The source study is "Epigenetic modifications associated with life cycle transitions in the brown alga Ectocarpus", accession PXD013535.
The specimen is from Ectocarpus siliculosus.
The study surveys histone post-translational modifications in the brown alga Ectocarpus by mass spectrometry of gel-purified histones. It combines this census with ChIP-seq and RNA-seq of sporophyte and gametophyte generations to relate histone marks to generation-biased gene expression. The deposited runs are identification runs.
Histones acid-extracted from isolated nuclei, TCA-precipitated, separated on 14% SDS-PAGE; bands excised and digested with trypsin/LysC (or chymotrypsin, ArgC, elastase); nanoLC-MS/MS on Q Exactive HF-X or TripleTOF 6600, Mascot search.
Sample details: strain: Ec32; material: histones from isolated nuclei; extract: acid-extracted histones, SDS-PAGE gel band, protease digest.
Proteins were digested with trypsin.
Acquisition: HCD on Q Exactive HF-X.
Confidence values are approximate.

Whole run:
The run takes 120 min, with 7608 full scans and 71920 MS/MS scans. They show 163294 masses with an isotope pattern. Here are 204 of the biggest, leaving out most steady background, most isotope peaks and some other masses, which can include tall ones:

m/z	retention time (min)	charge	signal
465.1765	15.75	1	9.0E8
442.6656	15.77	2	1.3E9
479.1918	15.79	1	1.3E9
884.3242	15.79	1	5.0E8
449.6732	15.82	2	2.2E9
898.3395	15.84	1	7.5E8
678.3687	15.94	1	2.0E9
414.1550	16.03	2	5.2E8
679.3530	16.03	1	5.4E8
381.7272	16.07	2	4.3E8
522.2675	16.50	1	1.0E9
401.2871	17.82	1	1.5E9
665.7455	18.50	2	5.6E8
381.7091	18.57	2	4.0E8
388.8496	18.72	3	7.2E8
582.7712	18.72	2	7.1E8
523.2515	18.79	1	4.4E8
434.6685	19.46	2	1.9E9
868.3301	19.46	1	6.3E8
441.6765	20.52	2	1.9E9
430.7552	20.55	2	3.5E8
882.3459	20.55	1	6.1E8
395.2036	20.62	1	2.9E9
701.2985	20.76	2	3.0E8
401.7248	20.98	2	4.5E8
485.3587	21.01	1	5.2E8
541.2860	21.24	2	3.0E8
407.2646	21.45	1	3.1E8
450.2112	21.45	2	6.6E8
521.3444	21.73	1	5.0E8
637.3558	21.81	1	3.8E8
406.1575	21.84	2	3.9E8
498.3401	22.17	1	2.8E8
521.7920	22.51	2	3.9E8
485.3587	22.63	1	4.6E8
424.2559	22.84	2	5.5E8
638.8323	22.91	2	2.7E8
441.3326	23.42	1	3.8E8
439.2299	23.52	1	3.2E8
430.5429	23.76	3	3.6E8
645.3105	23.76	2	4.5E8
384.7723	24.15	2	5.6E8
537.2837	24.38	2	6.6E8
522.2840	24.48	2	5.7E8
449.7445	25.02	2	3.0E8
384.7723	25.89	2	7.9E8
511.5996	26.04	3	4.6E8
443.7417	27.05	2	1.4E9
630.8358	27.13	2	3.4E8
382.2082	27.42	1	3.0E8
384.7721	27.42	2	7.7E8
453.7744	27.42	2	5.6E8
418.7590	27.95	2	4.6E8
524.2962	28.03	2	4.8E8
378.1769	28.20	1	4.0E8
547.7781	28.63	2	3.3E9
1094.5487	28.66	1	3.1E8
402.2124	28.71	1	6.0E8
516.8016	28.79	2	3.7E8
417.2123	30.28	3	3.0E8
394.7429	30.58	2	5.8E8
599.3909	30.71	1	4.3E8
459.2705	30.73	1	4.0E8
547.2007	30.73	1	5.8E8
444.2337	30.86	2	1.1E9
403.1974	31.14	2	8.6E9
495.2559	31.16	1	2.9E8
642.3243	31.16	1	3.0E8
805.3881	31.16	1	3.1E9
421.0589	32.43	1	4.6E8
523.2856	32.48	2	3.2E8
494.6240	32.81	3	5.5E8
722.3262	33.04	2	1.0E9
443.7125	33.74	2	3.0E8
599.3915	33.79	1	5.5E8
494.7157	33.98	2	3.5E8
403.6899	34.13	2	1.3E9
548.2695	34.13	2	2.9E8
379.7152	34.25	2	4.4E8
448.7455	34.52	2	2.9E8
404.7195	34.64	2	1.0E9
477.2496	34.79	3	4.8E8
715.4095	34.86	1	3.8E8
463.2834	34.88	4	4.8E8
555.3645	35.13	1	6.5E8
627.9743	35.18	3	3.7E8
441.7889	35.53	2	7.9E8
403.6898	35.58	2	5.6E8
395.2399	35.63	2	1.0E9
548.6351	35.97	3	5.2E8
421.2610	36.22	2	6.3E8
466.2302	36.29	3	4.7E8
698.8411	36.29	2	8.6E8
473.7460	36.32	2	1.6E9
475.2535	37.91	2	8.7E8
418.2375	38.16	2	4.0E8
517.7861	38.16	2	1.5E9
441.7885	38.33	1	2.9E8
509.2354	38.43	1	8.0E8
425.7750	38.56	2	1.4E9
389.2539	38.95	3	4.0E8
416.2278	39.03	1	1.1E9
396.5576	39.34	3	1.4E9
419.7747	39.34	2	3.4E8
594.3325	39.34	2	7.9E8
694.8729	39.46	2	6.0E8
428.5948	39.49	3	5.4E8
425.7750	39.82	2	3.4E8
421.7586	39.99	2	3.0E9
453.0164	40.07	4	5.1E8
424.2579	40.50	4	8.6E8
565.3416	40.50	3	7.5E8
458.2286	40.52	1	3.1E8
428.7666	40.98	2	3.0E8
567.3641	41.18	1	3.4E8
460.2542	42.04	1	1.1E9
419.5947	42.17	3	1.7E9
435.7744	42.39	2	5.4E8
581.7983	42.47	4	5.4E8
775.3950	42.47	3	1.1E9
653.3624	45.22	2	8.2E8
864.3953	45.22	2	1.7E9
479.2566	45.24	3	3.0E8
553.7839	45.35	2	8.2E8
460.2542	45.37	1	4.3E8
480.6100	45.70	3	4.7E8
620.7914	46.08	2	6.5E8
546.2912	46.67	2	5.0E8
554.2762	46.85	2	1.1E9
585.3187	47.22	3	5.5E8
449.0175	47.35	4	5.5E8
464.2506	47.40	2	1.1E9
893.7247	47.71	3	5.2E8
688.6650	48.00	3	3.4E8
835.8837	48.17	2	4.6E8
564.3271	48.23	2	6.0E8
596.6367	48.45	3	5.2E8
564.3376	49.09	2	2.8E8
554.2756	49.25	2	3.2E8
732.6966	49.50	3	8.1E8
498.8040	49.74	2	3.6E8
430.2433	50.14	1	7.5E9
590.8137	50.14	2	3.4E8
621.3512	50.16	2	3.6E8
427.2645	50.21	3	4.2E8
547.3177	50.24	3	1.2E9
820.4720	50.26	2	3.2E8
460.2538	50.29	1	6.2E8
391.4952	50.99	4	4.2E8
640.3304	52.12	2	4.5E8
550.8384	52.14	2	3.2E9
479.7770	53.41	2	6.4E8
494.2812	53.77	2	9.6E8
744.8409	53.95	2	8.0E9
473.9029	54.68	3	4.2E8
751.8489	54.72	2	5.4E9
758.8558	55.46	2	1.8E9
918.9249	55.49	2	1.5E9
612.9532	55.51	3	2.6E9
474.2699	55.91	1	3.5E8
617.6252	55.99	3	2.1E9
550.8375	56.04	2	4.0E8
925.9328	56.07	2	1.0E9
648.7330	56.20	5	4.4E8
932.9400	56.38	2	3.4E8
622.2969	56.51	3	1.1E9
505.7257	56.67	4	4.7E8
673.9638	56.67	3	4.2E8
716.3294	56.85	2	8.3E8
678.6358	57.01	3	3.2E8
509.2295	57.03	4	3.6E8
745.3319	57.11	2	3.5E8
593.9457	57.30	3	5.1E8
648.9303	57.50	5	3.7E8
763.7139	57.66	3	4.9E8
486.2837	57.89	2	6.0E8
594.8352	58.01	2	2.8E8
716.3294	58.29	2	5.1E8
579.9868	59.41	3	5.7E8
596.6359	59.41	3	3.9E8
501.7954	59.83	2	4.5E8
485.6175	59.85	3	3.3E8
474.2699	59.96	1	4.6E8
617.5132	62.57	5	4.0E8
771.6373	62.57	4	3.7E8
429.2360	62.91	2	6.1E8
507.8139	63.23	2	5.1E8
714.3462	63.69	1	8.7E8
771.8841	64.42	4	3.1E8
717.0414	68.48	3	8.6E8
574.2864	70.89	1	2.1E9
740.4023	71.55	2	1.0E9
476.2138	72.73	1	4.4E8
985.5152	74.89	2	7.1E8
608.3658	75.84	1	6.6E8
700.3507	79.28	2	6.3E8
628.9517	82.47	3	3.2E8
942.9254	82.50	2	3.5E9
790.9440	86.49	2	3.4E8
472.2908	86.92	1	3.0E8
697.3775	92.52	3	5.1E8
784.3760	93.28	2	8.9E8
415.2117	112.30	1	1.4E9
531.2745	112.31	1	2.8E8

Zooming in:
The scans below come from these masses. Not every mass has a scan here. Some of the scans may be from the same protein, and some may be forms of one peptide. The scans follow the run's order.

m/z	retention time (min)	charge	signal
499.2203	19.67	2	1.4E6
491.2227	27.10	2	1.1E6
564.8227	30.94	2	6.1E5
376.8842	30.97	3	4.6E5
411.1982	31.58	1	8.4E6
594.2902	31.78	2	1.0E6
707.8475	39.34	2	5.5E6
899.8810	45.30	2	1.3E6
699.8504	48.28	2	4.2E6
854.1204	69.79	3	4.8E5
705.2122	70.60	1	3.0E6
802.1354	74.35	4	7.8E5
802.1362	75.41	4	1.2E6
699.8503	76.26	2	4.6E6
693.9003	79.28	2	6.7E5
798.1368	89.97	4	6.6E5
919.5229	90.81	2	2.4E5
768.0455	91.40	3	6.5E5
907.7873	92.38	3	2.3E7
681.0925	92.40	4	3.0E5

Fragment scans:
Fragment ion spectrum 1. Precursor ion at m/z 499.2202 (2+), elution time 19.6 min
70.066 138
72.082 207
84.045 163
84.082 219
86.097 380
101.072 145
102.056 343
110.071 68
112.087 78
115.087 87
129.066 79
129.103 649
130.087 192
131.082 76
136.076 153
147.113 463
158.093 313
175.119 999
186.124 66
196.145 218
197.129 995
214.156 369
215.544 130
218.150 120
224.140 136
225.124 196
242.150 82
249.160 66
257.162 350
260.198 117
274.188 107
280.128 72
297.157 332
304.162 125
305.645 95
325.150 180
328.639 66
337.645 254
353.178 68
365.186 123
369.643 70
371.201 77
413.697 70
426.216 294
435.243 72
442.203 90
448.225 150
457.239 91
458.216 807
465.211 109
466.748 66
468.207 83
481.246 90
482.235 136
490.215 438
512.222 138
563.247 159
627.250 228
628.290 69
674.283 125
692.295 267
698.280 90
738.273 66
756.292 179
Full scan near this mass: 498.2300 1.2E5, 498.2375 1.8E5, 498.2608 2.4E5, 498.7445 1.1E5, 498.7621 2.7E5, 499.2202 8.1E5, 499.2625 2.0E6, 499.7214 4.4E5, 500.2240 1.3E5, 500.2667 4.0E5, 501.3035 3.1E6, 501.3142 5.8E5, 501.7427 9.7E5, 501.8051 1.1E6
Shortlist:
#1 QLEDM[Oxidation]M[Oxidation]AK, probability 99%
Source protein: Calmodulin (Esi_0019_0013, D8LH46)
Fragment matches: 84.045 is E-H2O immonium, 84.082 is K-NH3 immonium, 86.097 is L/I immonium, 101.072 is a1, 102.056 is E immonium, 129.103 is y1-H2O, 130.087 is y1-NH3, 147.113 is y1, 214.156 is a2, 218.150 is y2, 224.140 is b2-H2O, 225.124 is b2-NH3, 242.150 is b2, 353.178 is b3-H2O, 365.186 is y3, 369.643 is y6-H2O²⁺, 448.225 is y4-CH4SO, 468.207 is b4-H2O, 490.215 is precursor-H2O²⁺, 512.222 is y4, 563.247 is y5-CH4SO, 627.250 is y5, 692.295 is y6-CH4SO, 756.292 is y6

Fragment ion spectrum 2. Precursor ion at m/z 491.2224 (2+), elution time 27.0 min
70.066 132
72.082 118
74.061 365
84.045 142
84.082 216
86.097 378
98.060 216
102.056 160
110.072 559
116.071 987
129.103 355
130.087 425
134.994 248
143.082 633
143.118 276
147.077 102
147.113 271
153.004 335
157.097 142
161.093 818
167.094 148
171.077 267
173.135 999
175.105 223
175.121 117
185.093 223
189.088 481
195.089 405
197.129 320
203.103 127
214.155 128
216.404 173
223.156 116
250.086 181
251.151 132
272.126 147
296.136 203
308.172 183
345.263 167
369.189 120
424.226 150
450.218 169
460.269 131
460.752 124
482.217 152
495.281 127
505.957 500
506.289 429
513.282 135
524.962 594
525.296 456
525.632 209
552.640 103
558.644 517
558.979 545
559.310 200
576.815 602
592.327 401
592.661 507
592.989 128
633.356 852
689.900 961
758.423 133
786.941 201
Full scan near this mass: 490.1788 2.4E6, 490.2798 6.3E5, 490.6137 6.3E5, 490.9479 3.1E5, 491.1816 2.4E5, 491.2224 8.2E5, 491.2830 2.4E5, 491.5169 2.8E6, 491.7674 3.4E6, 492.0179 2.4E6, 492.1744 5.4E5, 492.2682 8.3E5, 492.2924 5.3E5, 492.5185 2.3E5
Shortlist:
#1 QLEDM[Oxidation]MAK, probability 35%
#2 QLEDMM[Oxidation]AK, probability 25%
Source protein: Calmodulin (Esi_0019_0013, D8LH46), if the peptide is right
Fragment matches (first sequence): 84.045 is E-H2O immonium, 84.082 is K-NH3 immonium, 86.097 is L/I immonium, 102.056 is E immonium, 129.103 is y1-H2O, 130.087 is y1-NH3, 147.113 is y1, 214.155 is a2, 482.217 is precursor-H2O²⁺

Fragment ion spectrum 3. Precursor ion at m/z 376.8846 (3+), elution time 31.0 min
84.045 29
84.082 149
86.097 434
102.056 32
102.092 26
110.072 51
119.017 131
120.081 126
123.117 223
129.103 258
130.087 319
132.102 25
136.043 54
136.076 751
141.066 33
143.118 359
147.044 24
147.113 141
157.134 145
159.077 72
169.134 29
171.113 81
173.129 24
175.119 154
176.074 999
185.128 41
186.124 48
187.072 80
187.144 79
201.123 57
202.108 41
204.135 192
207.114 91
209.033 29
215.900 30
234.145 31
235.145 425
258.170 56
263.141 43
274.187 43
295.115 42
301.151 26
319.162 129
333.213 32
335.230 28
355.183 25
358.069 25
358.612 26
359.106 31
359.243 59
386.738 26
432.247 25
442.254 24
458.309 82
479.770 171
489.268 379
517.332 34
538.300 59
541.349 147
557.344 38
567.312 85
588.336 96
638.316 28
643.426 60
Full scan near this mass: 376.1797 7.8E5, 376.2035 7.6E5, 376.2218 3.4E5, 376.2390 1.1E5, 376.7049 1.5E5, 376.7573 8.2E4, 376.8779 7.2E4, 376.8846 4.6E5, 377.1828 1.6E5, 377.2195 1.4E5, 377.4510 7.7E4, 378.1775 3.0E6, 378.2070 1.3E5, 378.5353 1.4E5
Shortlist:
#1 GLGEEGKVAIR, probability 99%
Source protein: Ribosome recycling factor (Esi_0471_0003, D7G2D8)
Fragment matches: 84.045 is E-H2O immonium, 84.082 is K-NH3 immonium, 86.097 is L/I immonium, 102.056 is E immonium, 143.118 is a2, 171.113 is b2, 175.119 is y1, 359.243 is y3, 386.738 is y7²⁺, 442.254 is y8-H2O²⁺, 458.309 is y4, 479.770 is y9²⁺, 643.426 is y6
Further peaks fit a co-eluting peptide: YVGLDGK [z=2] - 147.113 is y1, 204.135 is y2, 263.141 is b2, 319.162 is y3, 432.247 is y4, 489.268 is y5, 588.336 is y6

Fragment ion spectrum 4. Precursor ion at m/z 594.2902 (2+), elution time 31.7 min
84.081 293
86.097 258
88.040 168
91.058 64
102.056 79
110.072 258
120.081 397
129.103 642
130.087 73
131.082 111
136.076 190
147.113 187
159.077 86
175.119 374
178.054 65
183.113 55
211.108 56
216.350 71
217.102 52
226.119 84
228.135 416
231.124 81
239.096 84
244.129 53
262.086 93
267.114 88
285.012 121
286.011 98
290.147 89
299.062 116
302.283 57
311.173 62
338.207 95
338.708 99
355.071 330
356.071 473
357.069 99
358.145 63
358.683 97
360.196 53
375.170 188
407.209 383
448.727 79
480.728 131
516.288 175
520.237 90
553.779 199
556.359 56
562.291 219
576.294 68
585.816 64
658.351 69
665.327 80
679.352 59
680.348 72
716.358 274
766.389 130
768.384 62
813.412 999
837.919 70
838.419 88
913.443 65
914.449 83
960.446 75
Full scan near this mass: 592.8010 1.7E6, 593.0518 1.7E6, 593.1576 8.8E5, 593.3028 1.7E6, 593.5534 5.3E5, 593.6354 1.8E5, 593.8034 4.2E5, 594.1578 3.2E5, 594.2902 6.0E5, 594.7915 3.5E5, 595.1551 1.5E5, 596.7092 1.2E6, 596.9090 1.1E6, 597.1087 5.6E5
Shortlist:
#1 LNM[Oxidation]PPVTEDR, probability 99%
Source protein: Ribosome recycling factor (Esi_0471_0003, D7G2D8)
Fragment matches: 86.097 is L/I immonium, 88.040 is D immonium, 102.056 is E immonium, 175.119 is y1, 211.108 is b2-NH3, 228.135 is b2, 290.147 is y2, 311.173 is b3-CH4SO, 358.145 is b3-NH3, 358.683 is y6²⁺, 375.170 is b3, 407.209 is y7²⁺, 448.727 is y8-CH4SO²⁺, 480.728 is y8²⁺, 520.237 is y4, 562.291 is precursor-CH4SO²⁺, 716.358 is y6, 813.412 is y7, 960.446 is y8
Further peaks fit a co-eluting peptide: RLTGKHETASMDKFSYGVANR [z=4] - 516.288 is y5, 556.359 is b5, 679.352 is y6, 766.389 is y7

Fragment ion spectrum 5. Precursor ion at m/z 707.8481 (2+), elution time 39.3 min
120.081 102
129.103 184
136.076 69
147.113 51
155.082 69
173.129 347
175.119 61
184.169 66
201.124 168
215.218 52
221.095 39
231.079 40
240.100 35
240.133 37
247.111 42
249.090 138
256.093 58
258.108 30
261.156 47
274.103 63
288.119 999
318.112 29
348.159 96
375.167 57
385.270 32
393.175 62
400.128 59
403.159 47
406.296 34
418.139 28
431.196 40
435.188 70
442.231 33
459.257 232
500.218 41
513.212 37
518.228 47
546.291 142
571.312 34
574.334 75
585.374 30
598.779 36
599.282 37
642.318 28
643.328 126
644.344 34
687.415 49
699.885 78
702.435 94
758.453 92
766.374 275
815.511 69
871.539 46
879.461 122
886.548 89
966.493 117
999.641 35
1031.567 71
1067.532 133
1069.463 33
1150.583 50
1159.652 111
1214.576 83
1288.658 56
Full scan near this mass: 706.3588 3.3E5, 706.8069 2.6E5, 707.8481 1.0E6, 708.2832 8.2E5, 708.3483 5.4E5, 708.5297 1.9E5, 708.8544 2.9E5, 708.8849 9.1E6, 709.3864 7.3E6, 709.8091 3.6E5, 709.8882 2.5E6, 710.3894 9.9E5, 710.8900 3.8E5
Shortlist:
#1 TVM[Oxidation]TSLGYSPTNK, probability 99%
Source protein: Calmodulin (Esi_0019_0013, D8LH46)
Fragment matches: 129.103 is y1-H2O, 136.076 is Y immonium, 147.113 is y1, 173.129 is a2, 201.124 is b2, 261.156 is y2, 348.159 is b3, 431.196 is b4-H2O, 442.231 is y4-NH3, 459.257 is y4, 518.228 is b5-H2O, 546.291 is y5, 598.779 is y11-H2O²⁺, 599.282 is y11-NH3²⁺, 766.374 is y7, 879.461 is y8, 966.493 is y9, 1067.532 is y10, 1150.583 is y11-CH4SO, 1214.576 is y11

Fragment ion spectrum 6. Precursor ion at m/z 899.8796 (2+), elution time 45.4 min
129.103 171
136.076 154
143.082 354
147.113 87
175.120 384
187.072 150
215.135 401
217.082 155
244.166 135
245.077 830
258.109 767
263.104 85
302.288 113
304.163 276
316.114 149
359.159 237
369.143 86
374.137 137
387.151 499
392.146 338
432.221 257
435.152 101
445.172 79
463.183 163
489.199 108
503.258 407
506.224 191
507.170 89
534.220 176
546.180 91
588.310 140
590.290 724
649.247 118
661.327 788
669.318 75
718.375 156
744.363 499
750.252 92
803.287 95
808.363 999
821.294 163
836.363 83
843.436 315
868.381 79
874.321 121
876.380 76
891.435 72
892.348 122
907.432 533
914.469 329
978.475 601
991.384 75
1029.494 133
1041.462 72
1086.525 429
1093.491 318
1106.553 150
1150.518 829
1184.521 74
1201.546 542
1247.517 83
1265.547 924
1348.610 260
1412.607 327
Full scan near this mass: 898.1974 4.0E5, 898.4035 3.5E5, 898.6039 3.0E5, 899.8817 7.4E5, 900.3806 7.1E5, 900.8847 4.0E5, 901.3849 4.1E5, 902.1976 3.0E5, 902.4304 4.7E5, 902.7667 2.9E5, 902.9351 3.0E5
Shortlist:
#1 AADEFDGDAVM[Oxidation]ASAQER, probability 99%
Source protein: Ribosome recycling factor (Esi_0471_0003, D7G2D8)
Fragment matches: 143.082 is b2, 175.120 is y1, 187.072 is internal AD, 217.082 is internal DE-CO, 245.077 is internal DE, 258.109 is b3, 263.104 is internal FD, 304.163 is y2, 316.114 is internal ADE, 359.159 is a4, 369.143 is b4-H2O, 374.137 is internal DEF-H2O, 387.151 is b4, 392.146 is internal DEF, 432.221 is y3, 435.152 is internal FDGD, 463.183 is internal ADEF, 503.258 is y4, 506.224 is a5, 507.170 is internal DEFD, 534.220 is b5, 590.290 is y5, 649.247 is b6, 661.327 is y6, 744.363 is y7-CH4SO, 803.287 is b8-H2O, 808.363 is y7, 821.294 is b8, 843.436 is y8-CH4SO, 874.321 is b9-H2O, 907.432 is y8, 914.469 is y9-CH4SO, 978.475 is y9, 1029.494 is y10-CH4SO, 1086.525 is y11-CH4SO, 1093.491 is y10, 1150.518 is y11, 1201.546 is y12-CH4SO, 1265.547 is y12, 1348.610 is y13-CH4SO, 1412.607 is y13

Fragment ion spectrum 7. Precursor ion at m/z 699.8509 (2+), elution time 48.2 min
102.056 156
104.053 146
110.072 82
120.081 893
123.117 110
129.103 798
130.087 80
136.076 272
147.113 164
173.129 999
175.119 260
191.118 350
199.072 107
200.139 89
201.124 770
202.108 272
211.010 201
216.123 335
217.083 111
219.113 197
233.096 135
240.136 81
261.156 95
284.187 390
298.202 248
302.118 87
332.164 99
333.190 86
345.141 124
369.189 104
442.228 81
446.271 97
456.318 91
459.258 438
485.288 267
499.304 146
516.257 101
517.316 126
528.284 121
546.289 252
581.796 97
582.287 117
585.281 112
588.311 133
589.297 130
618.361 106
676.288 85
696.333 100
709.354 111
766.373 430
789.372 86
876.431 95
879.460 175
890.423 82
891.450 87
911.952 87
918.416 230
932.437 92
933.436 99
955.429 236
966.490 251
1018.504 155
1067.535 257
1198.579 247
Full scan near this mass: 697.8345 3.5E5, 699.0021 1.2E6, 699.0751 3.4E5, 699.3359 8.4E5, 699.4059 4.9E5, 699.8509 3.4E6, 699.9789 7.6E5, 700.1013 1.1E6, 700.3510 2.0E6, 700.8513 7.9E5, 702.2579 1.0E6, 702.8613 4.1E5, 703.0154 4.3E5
Compared with scan 5, the neutral mass is about 15.99 Da lighter. Shared peaks include that scan's y1, y2, y4, y5, y7, y8, y9 and y10. Shifted by that mass: scan 5's b3 to 332.164, y11 to 1198.579.
Shortlist:
#1 TVMTSLGYSPTNK, probability 99%
Source protein: Calmodulin (Esi_0019_0013, D8LH46)
Fragment matches: 104.053 is M immonium, 129.103 is y1-H2O, 130.087 is y1-NH3, 136.076 is Y immonium, 147.113 is y1, 173.129 is a2, 201.124 is b2, 261.156 is y2, 332.164 is b3, 442.228 is y4-NH3, 459.258 is y4, 528.284 is y5-H2O, 546.289 is y5, 709.354 is y6, 766.373 is y7, 879.460 is y8, 966.490 is y9, 1067.535 is y10, 1198.579 is y11

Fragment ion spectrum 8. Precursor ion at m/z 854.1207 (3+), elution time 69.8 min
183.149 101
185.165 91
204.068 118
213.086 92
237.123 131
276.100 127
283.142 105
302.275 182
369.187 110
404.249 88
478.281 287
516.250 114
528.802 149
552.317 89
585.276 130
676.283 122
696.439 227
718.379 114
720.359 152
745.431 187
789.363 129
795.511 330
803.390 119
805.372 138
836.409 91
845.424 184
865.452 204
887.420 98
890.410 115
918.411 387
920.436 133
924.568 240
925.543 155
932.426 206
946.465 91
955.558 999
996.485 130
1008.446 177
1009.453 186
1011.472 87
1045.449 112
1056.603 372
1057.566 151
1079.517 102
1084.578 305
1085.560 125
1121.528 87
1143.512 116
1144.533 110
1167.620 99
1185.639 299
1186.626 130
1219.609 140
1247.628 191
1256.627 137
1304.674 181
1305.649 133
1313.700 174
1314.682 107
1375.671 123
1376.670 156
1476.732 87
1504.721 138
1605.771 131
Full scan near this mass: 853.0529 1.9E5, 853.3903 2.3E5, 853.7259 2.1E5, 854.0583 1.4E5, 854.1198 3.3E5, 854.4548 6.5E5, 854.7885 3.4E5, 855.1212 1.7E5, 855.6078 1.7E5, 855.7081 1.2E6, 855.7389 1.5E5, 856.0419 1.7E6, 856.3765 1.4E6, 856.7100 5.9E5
Shortlist:
#1 ILDRVVVEC[Carbamidomethyl]YGAETPLNQVASVK, probability 99%
Source protein: Ribosome recycling factor (Esi_0471_0003, D7G2D8)
Fragment matches: 404.249 is y4, 478.281 is y9²⁺, 528.802 is y10²⁺, 696.439 is b6, 745.431 is y7, 795.511 is b7, 803.390 is b14²⁺, 924.568 is b8, 955.558 is y9, 1056.603 is y10, 1084.578 is b9, 1167.620 is y11-H2O, 1185.639 is y11, 1247.628 is b10, 1304.674 is b11, 1313.700 is y13, 1504.721 is b13, 1605.771 is b14

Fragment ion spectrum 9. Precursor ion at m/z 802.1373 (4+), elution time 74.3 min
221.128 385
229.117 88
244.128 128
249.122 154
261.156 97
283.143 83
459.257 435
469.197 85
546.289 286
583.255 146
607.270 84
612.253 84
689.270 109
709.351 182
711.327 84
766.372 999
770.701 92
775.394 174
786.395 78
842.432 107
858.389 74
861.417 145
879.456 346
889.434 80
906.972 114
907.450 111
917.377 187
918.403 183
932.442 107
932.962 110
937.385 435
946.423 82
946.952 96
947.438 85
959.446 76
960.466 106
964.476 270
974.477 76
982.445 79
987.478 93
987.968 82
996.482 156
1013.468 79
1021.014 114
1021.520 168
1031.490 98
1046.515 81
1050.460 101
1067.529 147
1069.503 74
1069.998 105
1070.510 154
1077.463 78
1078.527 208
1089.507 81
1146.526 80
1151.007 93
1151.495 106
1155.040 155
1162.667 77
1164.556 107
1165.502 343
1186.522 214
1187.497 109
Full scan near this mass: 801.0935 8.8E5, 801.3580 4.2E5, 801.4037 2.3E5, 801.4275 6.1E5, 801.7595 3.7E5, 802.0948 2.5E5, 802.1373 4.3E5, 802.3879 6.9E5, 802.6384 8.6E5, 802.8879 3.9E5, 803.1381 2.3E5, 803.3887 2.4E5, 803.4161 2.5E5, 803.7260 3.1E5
Compared with scan 5, this peptide measures about 1790.84 Da heavier. The peaks in common include that scan's y2, y4, y5, y7, y8 and y10.
Shortlist:
#1 TFDKDGSGEIDLDELRTVM[Oxidation]TSLGYSPTNK, probability 99%
Source protein: Calmodulin (Esi_0019_0013, D8LH46)
Fragment matches: 221.128 is a2, 229.117 is internal ID, 244.128 is y2-NH3, 249.122 is b2, 261.156 is y2, 459.257 is y4, 469.197 is b9²⁺, 546.289 is y5, 583.255 is b11²⁺, 607.270 is b5, 709.351 is y6, 766.372 is y7, 842.432 is y15²⁺, 879.456 is y8, 906.972 is y16²⁺, 937.385 is b9, 946.952 is b17²⁺, 964.476 is y17²⁺, 987.478 is b18-H2O²⁺, 987.968 is b18-NH3²⁺, 996.482 is b18²⁺, 1021.014 is y18²⁺, 1021.520 is y18²⁺ isotope, 1050.460 is b10, 1067.529 is y10, 1069.998 is b19²⁺, 1078.527 is y19²⁺, 1155.040 is b21-H2O²⁺, 1165.502 is b11

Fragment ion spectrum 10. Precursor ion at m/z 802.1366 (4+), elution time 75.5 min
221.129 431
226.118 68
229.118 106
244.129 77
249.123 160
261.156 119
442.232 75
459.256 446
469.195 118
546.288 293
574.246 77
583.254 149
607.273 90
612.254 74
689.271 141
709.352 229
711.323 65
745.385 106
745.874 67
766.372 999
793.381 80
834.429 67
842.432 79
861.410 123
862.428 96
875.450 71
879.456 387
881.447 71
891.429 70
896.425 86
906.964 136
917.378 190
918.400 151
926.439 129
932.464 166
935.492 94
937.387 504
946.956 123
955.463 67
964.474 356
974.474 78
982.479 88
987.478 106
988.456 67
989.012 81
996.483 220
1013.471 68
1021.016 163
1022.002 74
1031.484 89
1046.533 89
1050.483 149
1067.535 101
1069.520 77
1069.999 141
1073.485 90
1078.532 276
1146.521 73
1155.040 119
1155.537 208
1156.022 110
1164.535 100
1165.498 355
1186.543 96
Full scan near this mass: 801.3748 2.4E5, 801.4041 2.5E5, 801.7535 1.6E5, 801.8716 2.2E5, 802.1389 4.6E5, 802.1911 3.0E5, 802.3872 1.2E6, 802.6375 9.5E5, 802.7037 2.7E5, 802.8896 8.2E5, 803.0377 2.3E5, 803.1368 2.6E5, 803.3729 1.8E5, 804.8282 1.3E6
Same precursor as scan 9. Shared peaks include scan 9's y6, y7, y8, y10, y16²⁺, y17²⁺, y18²⁺ and y19²⁺.
Shortlist:
#1 TFDKDGSGEIDLDELRTVM[Oxidation]TSLGYSPTNK, probability 99%
Source protein: Calmodulin (Esi_0019_0013, D8LH46)
Fragment matches: 221.129 is a2, 229.118 is internal ID, 244.129 is y2-NH3, 249.123 is b2, 261.156 is y2, 442.232 is y4-NH3, 459.256 is y4, 469.195 is b9²⁺, 546.288 is y5, 574.246 is b11-H2O²⁺, 583.254 is b11²⁺, 607.273 is b5, 709.352 is y6, 766.372 is y7, 862.428 is y8-NH3, 879.456 is y8, 896.425 is b16²⁺, 906.964 is y16²⁺, 937.387 is b9, 946.956 is b17²⁺, 955.463 is y17-H2O²⁺, 964.474 is y17²⁺, 987.478 is b18-H2O²⁺, 989.012 is y18-CH4SO²⁺, 996.483 is b18²⁺, 1021.016 is y18²⁺, 1046.533 is y19-CH4SO²⁺, 1050.483 is b10, 1067.535 is y10, 1069.520 is y19-H2O²⁺, 1069.999 is b19²⁺, 1078.532 is y19²⁺, 1155.040 is b21-H2O²⁺, 1155.537 is b21-H2O²⁺ isotope, 1165.498 is b11

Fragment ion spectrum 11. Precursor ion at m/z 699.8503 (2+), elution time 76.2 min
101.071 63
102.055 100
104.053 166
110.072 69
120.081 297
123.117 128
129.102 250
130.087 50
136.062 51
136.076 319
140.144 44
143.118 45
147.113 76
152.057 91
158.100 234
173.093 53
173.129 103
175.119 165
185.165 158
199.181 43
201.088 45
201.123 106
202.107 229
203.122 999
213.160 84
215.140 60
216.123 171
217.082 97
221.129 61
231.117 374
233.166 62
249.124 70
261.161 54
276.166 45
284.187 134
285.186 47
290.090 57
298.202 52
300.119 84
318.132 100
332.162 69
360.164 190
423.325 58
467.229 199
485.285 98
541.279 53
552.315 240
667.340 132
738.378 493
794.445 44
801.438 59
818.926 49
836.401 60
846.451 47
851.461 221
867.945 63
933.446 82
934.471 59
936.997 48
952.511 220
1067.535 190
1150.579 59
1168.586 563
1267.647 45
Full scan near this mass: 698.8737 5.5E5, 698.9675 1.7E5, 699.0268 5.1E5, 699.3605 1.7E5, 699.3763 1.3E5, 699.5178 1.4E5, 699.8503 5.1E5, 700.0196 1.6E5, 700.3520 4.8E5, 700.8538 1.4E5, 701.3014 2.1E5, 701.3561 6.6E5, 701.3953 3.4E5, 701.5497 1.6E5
The same precursor as scan 7, but 28 min later. Shared peaks include that scan's b2, b3, y1 and y10.
Shortlist:
#1 TVMTSLGYSPTNK, probability 90%
Source protein: Calmodulin (Esi_0019_0013, D8LH46)
Fragment matches: 104.053 is M immonium, 129.102 is y1-H2O, 130.087 is y1-NH3, 136.076 is Y immonium, 147.113 is y1, 173.129 is a2, 201.123 is b2, 332.162 is b3, 1067.535 is y10

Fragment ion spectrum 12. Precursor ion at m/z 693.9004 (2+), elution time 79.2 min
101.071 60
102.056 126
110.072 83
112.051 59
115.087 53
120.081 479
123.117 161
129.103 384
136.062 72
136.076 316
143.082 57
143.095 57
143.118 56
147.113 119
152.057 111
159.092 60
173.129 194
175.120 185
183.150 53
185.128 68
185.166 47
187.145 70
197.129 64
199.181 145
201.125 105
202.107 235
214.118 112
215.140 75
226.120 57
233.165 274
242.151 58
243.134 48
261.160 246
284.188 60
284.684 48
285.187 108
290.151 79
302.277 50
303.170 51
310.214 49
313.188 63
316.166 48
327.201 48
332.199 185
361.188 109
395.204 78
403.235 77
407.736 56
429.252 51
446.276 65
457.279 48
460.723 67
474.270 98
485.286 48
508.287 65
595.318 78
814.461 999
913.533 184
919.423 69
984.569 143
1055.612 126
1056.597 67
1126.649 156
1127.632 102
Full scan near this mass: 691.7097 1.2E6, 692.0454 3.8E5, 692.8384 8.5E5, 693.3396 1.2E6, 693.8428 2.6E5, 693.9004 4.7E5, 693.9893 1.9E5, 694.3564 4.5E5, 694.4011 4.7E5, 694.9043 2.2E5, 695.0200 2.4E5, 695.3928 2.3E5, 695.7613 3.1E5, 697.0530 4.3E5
Shortlist:
#1 LFAAAVPMLQAVR, probability 99%
Source protein: phytol kinase (phytol, D7G296)
Fragment matches: 101.071 is Q immonium, 115.087 is internal AA-CO, 120.081 is F immonium, 143.082 is internal AA, 175.120 is y1, 197.129 is internal VP, 214.118 is internal AAA, 233.165 is a2, 242.151 is internal LQ, 261.160 is b2, 290.151 is internal FAA, 313.188 is internal LQA, 332.199 is b3, 361.188 is internal FAAA, 403.235 is b4, 407.736 is y7²⁺, 446.276 is a5, 474.270 is b5, 814.461 is y7, 913.533 is y8, 984.569 is y9, 1055.612 is y10, 1126.649 is y11

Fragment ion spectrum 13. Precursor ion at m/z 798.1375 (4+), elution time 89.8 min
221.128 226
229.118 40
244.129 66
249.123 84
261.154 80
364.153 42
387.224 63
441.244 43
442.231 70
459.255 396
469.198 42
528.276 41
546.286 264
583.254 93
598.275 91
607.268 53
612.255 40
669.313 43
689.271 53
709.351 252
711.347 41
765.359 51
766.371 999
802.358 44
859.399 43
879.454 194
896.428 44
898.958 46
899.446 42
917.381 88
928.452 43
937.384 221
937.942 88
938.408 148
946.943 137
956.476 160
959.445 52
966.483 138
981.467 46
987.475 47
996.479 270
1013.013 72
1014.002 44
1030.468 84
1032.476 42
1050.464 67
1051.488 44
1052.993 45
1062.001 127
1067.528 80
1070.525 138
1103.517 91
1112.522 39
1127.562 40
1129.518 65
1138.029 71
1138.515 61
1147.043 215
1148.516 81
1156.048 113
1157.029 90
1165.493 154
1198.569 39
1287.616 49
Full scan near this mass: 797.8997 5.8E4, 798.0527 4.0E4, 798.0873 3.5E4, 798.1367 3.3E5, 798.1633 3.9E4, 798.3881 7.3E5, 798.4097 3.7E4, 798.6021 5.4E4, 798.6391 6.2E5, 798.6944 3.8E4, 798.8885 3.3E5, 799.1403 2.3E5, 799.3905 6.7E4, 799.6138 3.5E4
Compared with scan 10, the neutral mass is about 16.00 Da lighter. Recurring here: that scan's b18²⁺, y2, y4, y5, y6, y7, y8 and y10. Moved by the same mass, divided by the ion's charge: that scan's b19²⁺ to 1062.001, y16²⁺ to 898.958, y17²⁺ to 956.476, y18²⁺ to 1013.013, y19²⁺ to 1070.525.
Shortlist:
#1 TFDKDGSGEIDLDELRTVMTSLGYSPTNK, probability 99%
Source protein: Calmodulin (Esi_0019_0013, D8LH46)
Fragment matches: 221.128 is a2, 229.118 is internal ID, 244.129 is y2-NH3, 249.123 is b2, 261.154 is y2, 364.153 is b3, 441.244 is y4-H2O, 442.231 is y4-NH3, 459.255 is y4, 469.198 is b9²⁺, 528.276 is y5-H2O, 546.286 is y5, 583.254 is b11²⁺, 607.268 is b5, 709.351 is y6, 766.371 is y7, 879.454 is y8, 896.428 is b16²⁺, 898.958 is y16²⁺, 937.384 is b9, 937.942 is b17-H2O²⁺, 946.943 is b17²⁺, 956.476 is y17²⁺, 966.483 is y9, 987.475 is b18-H2O²⁺, 996.479 is b18²⁺, 1013.013 is y18²⁺, 1032.476 is b10-H2O, 1050.464 is b10, 1052.993 is b19-H2O²⁺, 1062.001 is b19²⁺, 1067.528 is y10, 1070.525 is y19²⁺, 1103.517 is b20-H2O²⁺, 1112.522 is b20²⁺, 1147.043 is b21-H2O²⁺, 1156.048 is b21²⁺, 1165.493 is b11, 1198.569 is y11

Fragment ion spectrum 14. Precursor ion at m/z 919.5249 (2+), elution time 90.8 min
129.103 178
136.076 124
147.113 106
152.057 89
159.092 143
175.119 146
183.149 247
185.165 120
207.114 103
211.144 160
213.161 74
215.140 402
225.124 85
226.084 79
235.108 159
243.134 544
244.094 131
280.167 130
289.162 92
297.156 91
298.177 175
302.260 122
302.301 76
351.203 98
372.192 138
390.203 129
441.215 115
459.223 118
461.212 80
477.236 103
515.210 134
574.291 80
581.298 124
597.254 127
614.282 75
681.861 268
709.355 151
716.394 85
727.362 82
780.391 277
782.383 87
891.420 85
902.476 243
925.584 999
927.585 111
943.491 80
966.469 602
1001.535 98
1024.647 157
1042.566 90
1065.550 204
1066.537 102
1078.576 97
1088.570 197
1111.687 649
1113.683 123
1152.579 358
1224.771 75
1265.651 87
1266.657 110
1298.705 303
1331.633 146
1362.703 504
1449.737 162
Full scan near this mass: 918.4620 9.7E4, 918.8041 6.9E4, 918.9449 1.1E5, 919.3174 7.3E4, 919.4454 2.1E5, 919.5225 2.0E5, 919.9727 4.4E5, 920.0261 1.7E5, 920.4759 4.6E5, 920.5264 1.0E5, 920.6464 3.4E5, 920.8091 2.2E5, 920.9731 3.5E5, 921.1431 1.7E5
Shortlist:
#1 LVGDDNISVPVTALVLGR, probability 90%
Source protein: phytol kinase (phytol, D7G296)
Fragment matches: 175.119 is y1, 185.165 is a2, 213.161 is b2, 280.167 is internal PVT-H2O, 298.177 is internal PVT, 597.254 is b6-NH3, 614.282 is b6, 709.355 is b7-H2O, 727.362 is b7, 925.584 is y9, 1024.647 is y10, 1111.687 is y11, 1224.771 is y12
Further peaks fit a co-eluting peptide: ELFSPLSVWAQSM[Oxidation]SIK [z=2] - 147.113 is y1, 243.134 is b2, 390.203 is b3, 477.236 is b4, 574.291 is b5, 581.298 is y5, 780.391 is y7, 966.469 is y8, 1065.550 is y9, 1152.579 is y10, 1449.737 is y13

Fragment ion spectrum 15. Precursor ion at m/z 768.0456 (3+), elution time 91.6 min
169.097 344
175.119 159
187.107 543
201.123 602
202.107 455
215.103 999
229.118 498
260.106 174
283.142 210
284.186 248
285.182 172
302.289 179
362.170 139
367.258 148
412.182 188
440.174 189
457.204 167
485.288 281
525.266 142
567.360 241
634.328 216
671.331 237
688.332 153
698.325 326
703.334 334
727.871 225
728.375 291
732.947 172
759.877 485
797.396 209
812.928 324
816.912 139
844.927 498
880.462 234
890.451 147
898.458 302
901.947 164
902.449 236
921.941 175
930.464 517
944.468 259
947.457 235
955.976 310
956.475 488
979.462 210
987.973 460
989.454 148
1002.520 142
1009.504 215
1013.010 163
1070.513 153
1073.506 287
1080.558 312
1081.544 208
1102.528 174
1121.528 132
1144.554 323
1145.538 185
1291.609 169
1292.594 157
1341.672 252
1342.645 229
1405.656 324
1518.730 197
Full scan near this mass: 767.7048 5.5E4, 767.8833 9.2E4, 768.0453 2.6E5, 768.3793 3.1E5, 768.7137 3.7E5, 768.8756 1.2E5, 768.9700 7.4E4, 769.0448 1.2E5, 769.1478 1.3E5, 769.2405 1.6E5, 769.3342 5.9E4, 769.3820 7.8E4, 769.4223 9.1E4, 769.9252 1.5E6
Shortlist:
#1 VDLDGNGLINFAEFVTM[Oxidation]M[Oxidation]RK, probability 99%
Source protein: Calmodulin (Esi_0019_0013, D8LH46)
Fragment matches: 187.107 is a2, 215.103 is b2, 671.331 is y11-CH4SO²⁺, 698.325 is y5, 703.334 is y11²⁺, 727.871 is y12-CH4SO²⁺, 728.375 is y12-CH4SO²⁺ isotope, 759.877 is y12²⁺, 797.396 is y6, 812.928 is y14-CH4SO²⁺, 844.927 is y14²⁺, 898.458 is y16-CH4SO²⁺, 901.947 is y15²⁺, 902.449 is y15²⁺ isotope, 921.941 is y16-NH3²⁺, 930.464 is y16²⁺, 944.468 is y7, 955.976 is y17-CH4SO²⁺, 956.475 is y17-CH4SO²⁺ isotope, 979.462 is y17-NH3²⁺, 987.973 is y17²⁺, 1073.506 is y8, 1144.554 is y9, 1291.609 is y10, 1405.656 is y11, 1518.730 is y12

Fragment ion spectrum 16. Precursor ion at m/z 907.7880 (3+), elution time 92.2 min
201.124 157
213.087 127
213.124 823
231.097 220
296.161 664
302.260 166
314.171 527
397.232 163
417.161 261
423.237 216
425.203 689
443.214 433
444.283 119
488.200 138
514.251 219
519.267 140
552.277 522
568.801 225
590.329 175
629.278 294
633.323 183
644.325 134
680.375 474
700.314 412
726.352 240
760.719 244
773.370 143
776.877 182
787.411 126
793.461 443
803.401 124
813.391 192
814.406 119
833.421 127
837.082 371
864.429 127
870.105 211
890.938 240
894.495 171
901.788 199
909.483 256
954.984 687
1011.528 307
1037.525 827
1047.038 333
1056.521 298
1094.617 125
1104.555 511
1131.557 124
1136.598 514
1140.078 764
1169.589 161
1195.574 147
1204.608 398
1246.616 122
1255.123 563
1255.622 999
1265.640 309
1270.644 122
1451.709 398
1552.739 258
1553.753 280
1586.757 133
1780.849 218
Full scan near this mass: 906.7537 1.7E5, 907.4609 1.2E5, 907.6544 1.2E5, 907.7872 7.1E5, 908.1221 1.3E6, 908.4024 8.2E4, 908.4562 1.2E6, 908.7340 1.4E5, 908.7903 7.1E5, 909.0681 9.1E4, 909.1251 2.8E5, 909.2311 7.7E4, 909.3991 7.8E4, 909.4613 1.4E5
Shortlist:
#1 [Acetyl]-AVTEADAIKDLTGEEVEDLKETFR, probability 99%
Source protein: Calmodulin (Esi_0019_0013, D8LH46)
Fragment matches: 201.124 is internal VT, 213.087 is internal TE-H2O, 213.124 is b2, 231.097 is internal TE, 296.161 is b3-H2O, 314.171 is b3, 397.232 is y6²⁺, 417.161 is internal TEAD, 423.237 is y3, 425.203 is b4-H2O, 443.214 is b4, 514.251 is b5, 519.267 is y8²⁺, 552.277 is y4, 568.801 is y9²⁺, 629.278 is b6, 633.323 is y10²⁺, 680.375 is y5, 700.314 is b7, 726.352 is y12²⁺, 776.877 is y13²⁺, 793.461 is y6, 803.401 is y21³⁺, 813.391 is b8, 833.421 is y14²⁺, 837.082 is y22³⁺, 870.105 is y23³⁺, 890.938 is y15²⁺, 901.788 is precursor-H2O³⁺, 954.984 is y16²⁺, 1011.528 is y17²⁺, 1037.525 is y8, 1047.038 is y18²⁺, 1056.521 is b10, 1104.555 is y19²⁺, 1131.557 is y20-NH3²⁺, 1136.598 is y9, 1140.078 is y20²⁺, 1169.589 is b11, 1195.574 is y21-H2O²⁺, 1204.608 is y21²⁺, 1246.616 is y22-NH3²⁺, 1255.123 is y22²⁺, 1255.622 is y22²⁺ isotope, 1265.640 is y10, 1270.644 is b12, 1451.709 is y12, 1552.739 is y13, 1553.753 is y13 isotope, 1780.849 is y15

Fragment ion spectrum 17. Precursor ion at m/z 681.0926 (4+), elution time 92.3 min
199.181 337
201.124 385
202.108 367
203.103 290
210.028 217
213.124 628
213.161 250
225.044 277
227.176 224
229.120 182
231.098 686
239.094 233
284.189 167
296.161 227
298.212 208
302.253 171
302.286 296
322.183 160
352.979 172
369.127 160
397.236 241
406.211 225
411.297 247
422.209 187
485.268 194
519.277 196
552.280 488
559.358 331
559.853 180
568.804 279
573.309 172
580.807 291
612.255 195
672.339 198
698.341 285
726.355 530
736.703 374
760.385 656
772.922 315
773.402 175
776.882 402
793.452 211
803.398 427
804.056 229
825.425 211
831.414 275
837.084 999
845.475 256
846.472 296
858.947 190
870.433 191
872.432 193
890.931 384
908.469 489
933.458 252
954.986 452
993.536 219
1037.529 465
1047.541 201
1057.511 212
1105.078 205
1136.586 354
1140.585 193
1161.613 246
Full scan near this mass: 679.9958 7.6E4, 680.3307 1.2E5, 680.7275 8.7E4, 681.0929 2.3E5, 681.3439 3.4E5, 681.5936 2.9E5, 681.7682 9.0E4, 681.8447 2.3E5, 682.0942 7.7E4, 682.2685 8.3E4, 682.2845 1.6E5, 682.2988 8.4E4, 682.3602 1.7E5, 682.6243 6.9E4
The same neutral mass as scan 16, at another charge and at about the same time. The peaks in common include scan 16's y9, y9²⁺, y12²⁺, y13²⁺, y15²⁺, y16²⁺, y21³⁺ and y22³⁺.
Shortlist:
#1 [Acetyl]-AVTEADAIKDLTGEEVEDLKETFR, probability 99%
Source protein: Calmodulin (Esi_0019_0013, D8LH46)
Fragment matches: 201.124 is internal VT, 203.103 is internal TE-CO, 213.124 is b2, 229.120 is internal DL, 231.098 is internal TE, 296.161 is b3-H2O, 322.183 is y2, 397.236 is y6²⁺, 406.211 is y3-NH3, 552.280 is y4, 568.804 is y9²⁺, 726.355 is y12²⁺, 736.703 is y19³⁺, 760.385 is y20³⁺, 776.882 is y13²⁺, 793.452 is y6, 803.398 is y21³⁺, 837.084 is y22³⁺, 890.931 is y15²⁺, 908.469 is y7, 954.986 is y16²⁺, 1037.529 is y8, 1136.586 is y9

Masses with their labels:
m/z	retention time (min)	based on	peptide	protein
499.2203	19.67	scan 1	QLEDM[Oxidation]M[Oxidation]AK	Calmodulin (D8LH46)
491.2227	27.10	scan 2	QLEDM[Oxidation]MAK (only a guess)	Calmodulin (D8LH46), if the peptide is right
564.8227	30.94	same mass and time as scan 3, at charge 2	GLGEEGKVAIR	Ribosome recycling factor (D7G2D8)
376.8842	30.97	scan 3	GLGEEGKVAIR	Ribosome recycling factor (D7G2D8)
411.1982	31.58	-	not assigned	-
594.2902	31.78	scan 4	LNM[Oxidation]PPVTEDR	Ribosome recycling factor (D7G2D8)
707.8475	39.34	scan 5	TVM[Oxidation]TSLGYSPTNK	Calmodulin (D8LH46)
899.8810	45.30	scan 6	AADEFDGDAVM[Oxidation]ASAQER	Ribosome recycling factor (D7G2D8)
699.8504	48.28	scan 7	TVMTSLGYSPTNK	Calmodulin (D8LH46)
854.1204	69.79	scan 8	ILDRVVVEC[Carbamidomethyl]YGAETPLNQVASVK	Ribosome recycling factor (D7G2D8)
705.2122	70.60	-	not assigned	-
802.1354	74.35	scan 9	TFDKDGSGEIDLDELRTVM[Oxidation]TSLGYSPTNK	Calmodulin (D8LH46)
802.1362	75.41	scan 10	TFDKDGSGEIDLDELRTVM[Oxidation]TSLGYSPTNK	Calmodulin (D8LH46)
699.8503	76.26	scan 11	TVMTSLGYSPTNK	Calmodulin (D8LH46)
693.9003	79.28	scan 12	LFAAAVPMLQAVR	phytol
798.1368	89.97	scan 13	TFDKDGSGEIDLDELRTVMTSLGYSPTNK	Calmodulin (D8LH46)
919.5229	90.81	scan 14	LVGDDNISVPVTALVLGR	phytol
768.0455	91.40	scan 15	VDLDGNGLINFAEFVTM[Oxidation]M[Oxidation]RK	Calmodulin (D8LH46)
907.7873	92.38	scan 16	[Acetyl]-AVTEADAIKDLTGEEVEDLKETFR	Calmodulin (D8LH46)
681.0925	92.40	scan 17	[Acetyl]-AVTEADAIKDLTGEEVEDLKETFR	Calmodulin (D8LH46)

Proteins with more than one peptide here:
- Scans 1, 5, 7, 9, 10, 11, 13, 15, 16 and 17: 5 peptides of Calmodulin (Esi_0019_0013, D8LH46). These scans cover residues 2-82 of its 155 residues. Scan 2 may belong here too.
- Scans 3, 4, 6 and 8: 4 peptides of Ribosome recycling factor (Esi_0471_0003, D7G2D8). These scans cover residues 62-78, 102-124, 166-175 and 185-195 of its 251 residues.
- Scans 12 and 14: 2 peptides of phytol kinase (phytol, D7G296). These scans cover residues 127-139 and 286-303 of its 308 residues.